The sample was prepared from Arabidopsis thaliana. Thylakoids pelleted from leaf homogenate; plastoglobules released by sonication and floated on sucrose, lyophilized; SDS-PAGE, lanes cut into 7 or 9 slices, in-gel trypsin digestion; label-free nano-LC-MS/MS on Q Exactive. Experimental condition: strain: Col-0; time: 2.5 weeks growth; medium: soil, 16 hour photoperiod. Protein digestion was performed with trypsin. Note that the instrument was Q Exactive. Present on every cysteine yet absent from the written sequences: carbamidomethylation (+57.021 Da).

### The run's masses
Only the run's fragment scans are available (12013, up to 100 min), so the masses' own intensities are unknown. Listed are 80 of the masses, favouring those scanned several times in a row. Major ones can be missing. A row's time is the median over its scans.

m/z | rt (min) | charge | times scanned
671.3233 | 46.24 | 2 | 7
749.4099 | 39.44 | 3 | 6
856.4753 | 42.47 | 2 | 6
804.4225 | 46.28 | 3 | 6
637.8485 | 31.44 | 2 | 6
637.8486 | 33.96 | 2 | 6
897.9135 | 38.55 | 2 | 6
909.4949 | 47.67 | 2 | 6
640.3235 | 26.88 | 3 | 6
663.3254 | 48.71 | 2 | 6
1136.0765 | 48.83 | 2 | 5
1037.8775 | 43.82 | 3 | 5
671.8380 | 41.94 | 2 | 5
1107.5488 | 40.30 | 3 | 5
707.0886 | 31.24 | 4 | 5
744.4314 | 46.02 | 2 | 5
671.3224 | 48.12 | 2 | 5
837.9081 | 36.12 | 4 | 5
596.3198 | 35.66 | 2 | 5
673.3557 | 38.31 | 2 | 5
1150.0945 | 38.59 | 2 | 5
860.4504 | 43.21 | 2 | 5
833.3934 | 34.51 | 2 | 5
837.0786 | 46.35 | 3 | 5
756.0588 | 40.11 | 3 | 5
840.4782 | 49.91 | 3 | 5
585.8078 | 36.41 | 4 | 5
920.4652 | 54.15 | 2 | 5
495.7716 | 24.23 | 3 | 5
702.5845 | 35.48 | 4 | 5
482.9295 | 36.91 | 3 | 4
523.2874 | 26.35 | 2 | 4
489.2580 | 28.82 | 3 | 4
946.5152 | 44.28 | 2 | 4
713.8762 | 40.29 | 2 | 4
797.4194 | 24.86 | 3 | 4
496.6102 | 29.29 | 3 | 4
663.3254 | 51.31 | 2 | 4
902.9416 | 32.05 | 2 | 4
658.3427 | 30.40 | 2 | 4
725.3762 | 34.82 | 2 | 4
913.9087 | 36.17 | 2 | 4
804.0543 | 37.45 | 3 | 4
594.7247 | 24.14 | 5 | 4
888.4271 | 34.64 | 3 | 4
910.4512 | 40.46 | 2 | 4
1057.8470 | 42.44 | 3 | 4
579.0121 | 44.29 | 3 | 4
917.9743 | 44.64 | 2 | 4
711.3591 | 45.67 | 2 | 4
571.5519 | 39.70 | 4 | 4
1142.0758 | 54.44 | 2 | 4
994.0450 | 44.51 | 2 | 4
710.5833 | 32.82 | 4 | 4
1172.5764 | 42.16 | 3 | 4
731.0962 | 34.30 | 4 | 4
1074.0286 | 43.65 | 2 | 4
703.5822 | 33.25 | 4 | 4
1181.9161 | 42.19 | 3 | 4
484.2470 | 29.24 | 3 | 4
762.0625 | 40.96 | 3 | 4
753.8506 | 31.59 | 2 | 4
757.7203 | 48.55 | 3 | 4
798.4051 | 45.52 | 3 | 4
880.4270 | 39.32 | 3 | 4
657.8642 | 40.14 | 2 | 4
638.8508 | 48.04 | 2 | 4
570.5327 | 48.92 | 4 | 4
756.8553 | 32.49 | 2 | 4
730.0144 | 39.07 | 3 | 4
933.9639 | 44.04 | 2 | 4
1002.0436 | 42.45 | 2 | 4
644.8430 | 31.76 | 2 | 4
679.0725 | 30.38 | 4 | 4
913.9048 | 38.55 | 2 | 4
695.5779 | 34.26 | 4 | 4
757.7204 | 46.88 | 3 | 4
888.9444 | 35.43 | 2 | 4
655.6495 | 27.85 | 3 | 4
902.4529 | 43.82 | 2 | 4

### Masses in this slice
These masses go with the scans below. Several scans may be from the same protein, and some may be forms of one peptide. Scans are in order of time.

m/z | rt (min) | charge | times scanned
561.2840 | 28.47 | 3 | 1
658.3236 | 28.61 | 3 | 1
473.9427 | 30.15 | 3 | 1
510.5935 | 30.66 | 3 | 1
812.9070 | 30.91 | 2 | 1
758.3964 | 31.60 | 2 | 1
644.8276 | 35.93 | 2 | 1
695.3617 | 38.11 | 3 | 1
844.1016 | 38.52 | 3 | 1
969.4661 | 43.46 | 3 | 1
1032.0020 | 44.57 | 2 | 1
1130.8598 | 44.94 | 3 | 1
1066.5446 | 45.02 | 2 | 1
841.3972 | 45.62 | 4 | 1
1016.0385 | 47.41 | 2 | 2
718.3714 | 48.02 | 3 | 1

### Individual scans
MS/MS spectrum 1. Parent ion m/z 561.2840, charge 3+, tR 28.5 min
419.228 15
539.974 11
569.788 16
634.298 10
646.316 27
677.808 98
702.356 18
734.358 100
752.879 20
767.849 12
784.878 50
Best candidate: LTLSEM[Oxidation]TDKLDSANK
Certainty: high, 90%
Also possible: none close
Fragment matches: 734.36 (y13++), 677.81 (y12++), 784.88 (y14++), 752.88 (y14-CH4SO++), 702.36 (y13-CH4SO++), 419.23 (y4), 634.30 (y11++)

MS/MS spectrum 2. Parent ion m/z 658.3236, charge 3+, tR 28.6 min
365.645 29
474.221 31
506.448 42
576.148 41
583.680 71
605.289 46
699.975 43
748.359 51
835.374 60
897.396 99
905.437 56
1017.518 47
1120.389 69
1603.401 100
Best candidate: YADKLEDLKYEENTNK
Certainty: high, 90%
Also possible: none close
Fragment matches: 835.37 (b7), 905.44 (y15++), 748.36 (y12++)

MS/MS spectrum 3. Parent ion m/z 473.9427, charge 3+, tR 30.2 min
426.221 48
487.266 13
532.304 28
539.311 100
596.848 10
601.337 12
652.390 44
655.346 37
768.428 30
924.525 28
Best candidate: DLKPSNLLINHR
Certainty: high, 90%
Also possible: none close
Fragment matches: 539.31 (y4), 426.22 (y3), 652.39 (y5), 655.35 (b6), 768.43 (b7), 532.30 (y9++)

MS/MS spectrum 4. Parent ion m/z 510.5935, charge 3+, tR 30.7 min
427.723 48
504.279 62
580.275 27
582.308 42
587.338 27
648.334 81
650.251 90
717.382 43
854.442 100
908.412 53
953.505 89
Best candidate: AYDQVVHDVDLQK
Certainty: high, 90%
Also possible: none close
Fragment matches: 854.44 (y7), 953.51 (y8), 648.33 (y11++), 427.72 (y7++), 717.38 (y6), 582.31 (y10-NH3++)

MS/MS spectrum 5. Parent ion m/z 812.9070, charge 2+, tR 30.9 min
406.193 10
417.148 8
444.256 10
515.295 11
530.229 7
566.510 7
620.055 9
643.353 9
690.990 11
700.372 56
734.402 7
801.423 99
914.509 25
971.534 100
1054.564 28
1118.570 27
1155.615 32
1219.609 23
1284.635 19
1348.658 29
Best candidate: YLETM[Oxidation]GLTGQATAPR
Certainty: very high, 99%
Also possible: none close
Fragment matches: 971.53 (y10), 801.42 (y8), 700.37 (y7), 1155.62 (y12-CH4SO), 1348.66 (y13), 1054.56 (y11-CH4SO), 1118.57 (y11), 914.51 (y9), 1219.61 (y12), 515.30 (y5), 406.19 (b3), 444.26 (y4), 643.35 (y6)

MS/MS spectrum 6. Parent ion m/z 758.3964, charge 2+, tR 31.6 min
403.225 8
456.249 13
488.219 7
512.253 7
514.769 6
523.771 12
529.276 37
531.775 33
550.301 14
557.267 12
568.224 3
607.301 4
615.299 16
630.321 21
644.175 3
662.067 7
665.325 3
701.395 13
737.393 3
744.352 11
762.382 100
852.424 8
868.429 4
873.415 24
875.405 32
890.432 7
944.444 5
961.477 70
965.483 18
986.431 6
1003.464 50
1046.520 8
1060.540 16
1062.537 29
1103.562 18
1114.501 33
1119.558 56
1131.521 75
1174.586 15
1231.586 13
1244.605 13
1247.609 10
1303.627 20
Best candidate: VLENVAQPDFQQK
Certainty: very high, 99%
Also possible: none close
Fragment matches: 762.38 (y6), 961.48 (y8), 873.42 (y7-NH3), 1303.63 (y11), 1060.54 (y9), 1174.59 (y10), 550.30 (y4), 456.25 (b4), 403.23 (y3), 890.43 (y7), 944.44 (y8-NH3), 665.33 (y5), 737.39 (b7-NH3)

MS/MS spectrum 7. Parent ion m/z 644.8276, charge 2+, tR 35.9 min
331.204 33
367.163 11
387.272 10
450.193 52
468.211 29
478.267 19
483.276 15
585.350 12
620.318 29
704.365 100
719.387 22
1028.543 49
Best candidate: [Gln->pyro-Glu]-QTATTVPEFPSK
Certainty: high, 90%
Also possible: none close
Fragment matches: 704.37 (y6), 331.20 (y3), 468.21 (b5-H2O), 478.27 (y4), 367.16 (b4-H2O)

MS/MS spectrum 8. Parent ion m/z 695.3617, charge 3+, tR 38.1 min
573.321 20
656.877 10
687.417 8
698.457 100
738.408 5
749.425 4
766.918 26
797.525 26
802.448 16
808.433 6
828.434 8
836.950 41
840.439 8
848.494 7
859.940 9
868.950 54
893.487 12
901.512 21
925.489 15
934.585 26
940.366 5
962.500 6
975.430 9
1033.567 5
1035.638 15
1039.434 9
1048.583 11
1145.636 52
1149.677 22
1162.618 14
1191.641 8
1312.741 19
Best candidate: SFIGM[Oxidation]GYYNTHVPTVILR
Certainty: very high, 99%
Also possible: none close
Fragment matches: 698.46 (y6), 868.95 (y15++), 836.95 (y15-CH4SO++), 934.59 (y8), 766.92 (y13++), 797.53 (y7), 1149.68 (y10), 1312.74 (y11), 1035.64 (y9), 925.49 (y16++), 893.49 (y16-CH4SO++), 656.88 (y11++), 859.94 (y15-H2O++), 840.44 (y14++), 808.43 (y14-CH4SO++), 738.41 (y12++)

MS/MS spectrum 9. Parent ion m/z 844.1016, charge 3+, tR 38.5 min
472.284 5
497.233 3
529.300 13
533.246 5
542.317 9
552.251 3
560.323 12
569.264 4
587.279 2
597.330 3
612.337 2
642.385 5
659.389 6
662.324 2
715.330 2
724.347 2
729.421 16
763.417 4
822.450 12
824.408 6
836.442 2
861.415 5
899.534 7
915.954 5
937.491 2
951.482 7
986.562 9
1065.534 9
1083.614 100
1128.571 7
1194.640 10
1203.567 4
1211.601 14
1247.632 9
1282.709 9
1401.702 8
Best candidate: NLNGSTPQTTSFAQPSGISLGPDLK
Certainty: high, 90%
Also possible: none close
Fragment matches: 1083.61 (y11), 729.42 (y7), 529.30 (y5), 1194.64 (y12-NH3), 986.56 (y10), 542.32 (y11++), 1282.71 (y13), 899.53 (y9), 472.28 (y4), 642.39 (y6), 569.26 (b6-H2O), 597.33 (y12-H2O++), 587.28 (b6), 662.32 (internal PQTTSF)

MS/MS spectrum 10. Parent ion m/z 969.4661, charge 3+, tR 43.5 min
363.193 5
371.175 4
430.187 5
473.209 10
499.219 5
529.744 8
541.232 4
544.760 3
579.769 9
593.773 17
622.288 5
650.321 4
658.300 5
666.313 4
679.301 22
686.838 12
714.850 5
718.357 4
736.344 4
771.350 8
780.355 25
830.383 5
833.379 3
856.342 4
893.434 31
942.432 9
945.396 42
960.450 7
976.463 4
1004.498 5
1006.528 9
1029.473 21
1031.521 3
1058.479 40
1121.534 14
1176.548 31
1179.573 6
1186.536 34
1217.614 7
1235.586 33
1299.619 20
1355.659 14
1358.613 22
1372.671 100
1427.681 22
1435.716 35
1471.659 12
Best candidate: DAGPSM[Oxidation]IRDDIGNISINDILTGGSDSTR
Certainty: high, 90%
Also possible: none close
Fragment matches: 1435.72 (y14), 1235.59 (y12), 893.43 (y9), 780.36 (y8), 679.30 (y7), 1358.61 (b13), 1121.53 (y11), 1471.66 (b14), 1006.53 (y10), 942.43 (b18-NH3++), 771.35 (b15-NH3++), 363.19 (y3), 622.29 (y6), 736.34 (b14++), 666.31 (y13-NH3++), 718.36 (y14++)

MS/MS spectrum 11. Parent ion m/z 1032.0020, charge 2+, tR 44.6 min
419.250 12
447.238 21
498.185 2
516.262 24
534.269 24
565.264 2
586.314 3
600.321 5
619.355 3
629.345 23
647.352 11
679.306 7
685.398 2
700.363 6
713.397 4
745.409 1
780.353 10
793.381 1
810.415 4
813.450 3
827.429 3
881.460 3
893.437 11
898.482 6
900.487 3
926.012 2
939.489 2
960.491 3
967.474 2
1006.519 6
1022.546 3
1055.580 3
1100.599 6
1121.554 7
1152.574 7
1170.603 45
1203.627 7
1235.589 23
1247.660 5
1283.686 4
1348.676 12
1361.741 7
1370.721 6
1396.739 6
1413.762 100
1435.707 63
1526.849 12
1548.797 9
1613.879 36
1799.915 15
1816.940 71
Relative to scan 10, this peptide measures about 843.39 Da lighter. The peaks in common include that scan's y7, y8, y9, y10, y11, y12 and y14.
Best candidate: DDIGNISINDILTGGSDSTR
Certainty: very high, 99%
Also possible: none close
Fragment matches: 1435.71 (y14), 1235.59 (y12), 1348.68 (y13), 893.44 (y9), 780.35 (y8), 1548.80 (y15), 1152.57 (b11-H2O), 679.31 (y7), 1121.55 (y11), 1006.52 (y10), 810.42 (b8-H2O), 565.26 (y5), 498.19 (b5-NH3)

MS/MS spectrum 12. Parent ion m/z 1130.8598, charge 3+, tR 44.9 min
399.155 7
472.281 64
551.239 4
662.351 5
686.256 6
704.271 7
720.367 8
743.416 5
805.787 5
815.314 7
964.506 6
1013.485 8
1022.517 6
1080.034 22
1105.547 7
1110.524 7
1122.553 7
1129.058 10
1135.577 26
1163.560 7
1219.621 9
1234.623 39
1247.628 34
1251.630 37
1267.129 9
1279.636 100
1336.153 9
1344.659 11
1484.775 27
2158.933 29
Best candidate: AESETGEEGPM[Oxidation]VTESDIQHIVSSW[Dioxidation]TGIPVEK
Certainty: very low, 30%
Also possible: none close
Fragment matches: 1279.64 (y23++), 472.28 (y4), 1234.62 (y11), 1247.63 (y23-CH4SO++), 1484.78 (y13), 1135.58 (y10), 1129.06 (y20++), 704.27 (b7), 399.16 (b4-H2O), 815.31 (b8-H2O), 686.26 (b7-H2O), 964.51 (y17++), 743.42 (y7)

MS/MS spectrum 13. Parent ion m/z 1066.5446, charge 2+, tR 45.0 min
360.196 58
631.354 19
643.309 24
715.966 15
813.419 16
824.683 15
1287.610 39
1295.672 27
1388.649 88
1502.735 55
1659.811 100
Best candidate: IVM[Oxidation]IGTLTGAQW[Dioxidation]GLYDAFK
Certainty: very low, 35%
Also possible: none close
Fragment matches: 1659.81 (y15), 1388.65 (y12), 360.20 (b3), 1287.61 (y11), 643.31 (y5), 631.35 (b6), 813.42 (y7)

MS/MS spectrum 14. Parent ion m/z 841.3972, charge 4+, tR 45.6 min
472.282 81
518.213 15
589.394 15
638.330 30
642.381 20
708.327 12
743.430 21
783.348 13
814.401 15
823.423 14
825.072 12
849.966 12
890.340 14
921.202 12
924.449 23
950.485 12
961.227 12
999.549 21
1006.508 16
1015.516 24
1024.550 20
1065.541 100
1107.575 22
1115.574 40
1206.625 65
Best candidate: AESETGEEGPM[Oxidation]VTESDIQHIVSSW[Trp->Kynurenin]TGIPVEK
Certainty: very low, 30%
Also possible: AESETGEEGP[Oxidation]MVTESDIQHIVSSW[Trp->Kynurenin]TGIPVEK, very low, 5%
Same sequence; the site is what is uncertain.
Fragment matches, taking the likeliest candidate: 1065.54 (y19++), 472.28 (y4), 1206.63 (y11), 1107.58 (y10), 743.43 (y7), 642.38 (y6), 1006.51 (y18-NH3++), 518.21 (b5), 890.34 (b9), 950.49 (y17++), 825.07 (y22+++)

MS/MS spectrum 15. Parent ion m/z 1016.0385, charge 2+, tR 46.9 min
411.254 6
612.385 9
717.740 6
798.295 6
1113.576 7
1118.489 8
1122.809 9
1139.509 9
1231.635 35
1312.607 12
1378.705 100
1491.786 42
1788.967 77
Best candidate: NQPSIIFFDEIDGLAPVR
Certainty: high, 90%
Also possible: none close
Fragment matches: 1378.71 (y12), 1788.97 (y16), 1491.79 (y13), 1231.64 (y11), 612.39 (y6)

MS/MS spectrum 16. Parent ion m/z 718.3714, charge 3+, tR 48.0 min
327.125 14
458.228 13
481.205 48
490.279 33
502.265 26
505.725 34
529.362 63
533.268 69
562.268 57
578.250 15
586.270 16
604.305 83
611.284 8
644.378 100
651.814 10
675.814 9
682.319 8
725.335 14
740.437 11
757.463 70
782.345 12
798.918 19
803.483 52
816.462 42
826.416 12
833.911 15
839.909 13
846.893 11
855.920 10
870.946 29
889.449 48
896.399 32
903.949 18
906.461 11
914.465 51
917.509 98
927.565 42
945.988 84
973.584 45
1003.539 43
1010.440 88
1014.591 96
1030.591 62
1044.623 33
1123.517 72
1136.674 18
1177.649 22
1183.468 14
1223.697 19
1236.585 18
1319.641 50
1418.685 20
Best candidate: HLS[Formyl]DPFGNNLLTVIAGTAER
Certainty: low, 55%
Also possible: [Formyl]-HLSDPFGNNLLTVIAGTAER, very low, 30%
Same sequence; the site is what is uncertain.
Fragment matches, taking the likeliest candidate: 917.51 (y9), 1010.44 (b9), 604.31 (y6), 1123.52 (b10), 533.27 (y5), 1030.59 (y10), 562.27 (b10++), 1319.64 (b12-H2O), 481.21 (b4), 816.46 (y8), 505.73 (b9++), 896.40 (b8), 1418.69 (b13-H2O), 1236.59 (b11), 578.25 (b5), 725.34 (b6), 458.23 (y4-H2O), 782.35 (b7)

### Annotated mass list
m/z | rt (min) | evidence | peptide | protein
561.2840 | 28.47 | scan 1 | LTLSEM[Oxidation]TDKLDSANK | GBPL3
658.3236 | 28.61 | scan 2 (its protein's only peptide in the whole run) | YADKLEDLKYEENTNK | SQS1 (rests on one peptide)
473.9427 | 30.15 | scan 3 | DLKPSNLLINHR | MKK2 (or a close relative)
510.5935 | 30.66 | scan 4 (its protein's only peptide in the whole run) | AYDQVVHDVDLQK | DXS (rests on one peptide)
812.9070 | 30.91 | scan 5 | YLETM[Oxidation]GLTGQATAPR | At5g05200
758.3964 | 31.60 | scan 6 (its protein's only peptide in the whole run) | VLENVAQPDFQQK | BIG3 (rests on one peptide)
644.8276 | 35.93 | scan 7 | [Gln->pyro-Glu]-QTATTVPEFPSK | SOQ1
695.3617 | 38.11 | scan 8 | SFIGM[Oxidation]GYYNTHVPTVILR | GLDP1
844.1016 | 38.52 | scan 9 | NLNGSTPQTTSFAQPSGISLGPDLK | SOQ1
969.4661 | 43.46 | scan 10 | DAGPSM[Oxidation]IRDDIGNISINDILTGGSDSTR | SOQ1
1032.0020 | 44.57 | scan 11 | DDIGNISINDILTGGSDSTR | SOQ1
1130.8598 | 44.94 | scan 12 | AESETGEEGPM[Oxidation]VTESDIQHIVSSW[Dioxidation]TGIPVEK (only a guess) | CLPC1, if the peptide is right
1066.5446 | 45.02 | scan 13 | IVM[Oxidation]IGTLTGAQW[Dioxidation]GLYDAFK (only a guess) | MPT3, if the peptide is right
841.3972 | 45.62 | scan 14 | AESETGEEGPM[Oxidation]VTESDIQHIVSSW[Trp->Kynurenin]TGIPVEK (only a guess) | CLPC1, if the peptide is right
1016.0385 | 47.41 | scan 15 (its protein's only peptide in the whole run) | NQPSIIFFDEIDGLAPVR | At1g05910 (rests on one peptide)
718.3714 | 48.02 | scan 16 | HLS[Formyl]DPFGNNLLTVIAGTAER (site uncertain) | LHCB5

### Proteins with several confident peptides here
- Scans 7, 9, 10 and 11: 4 peptides of Protein SUPPRESSOR OF QUENCHING 1, chloroplastic (SOQ1, Q8VZ10). These scans cover residues 271-298, 391-402 and 727-751 of its 1055 residues.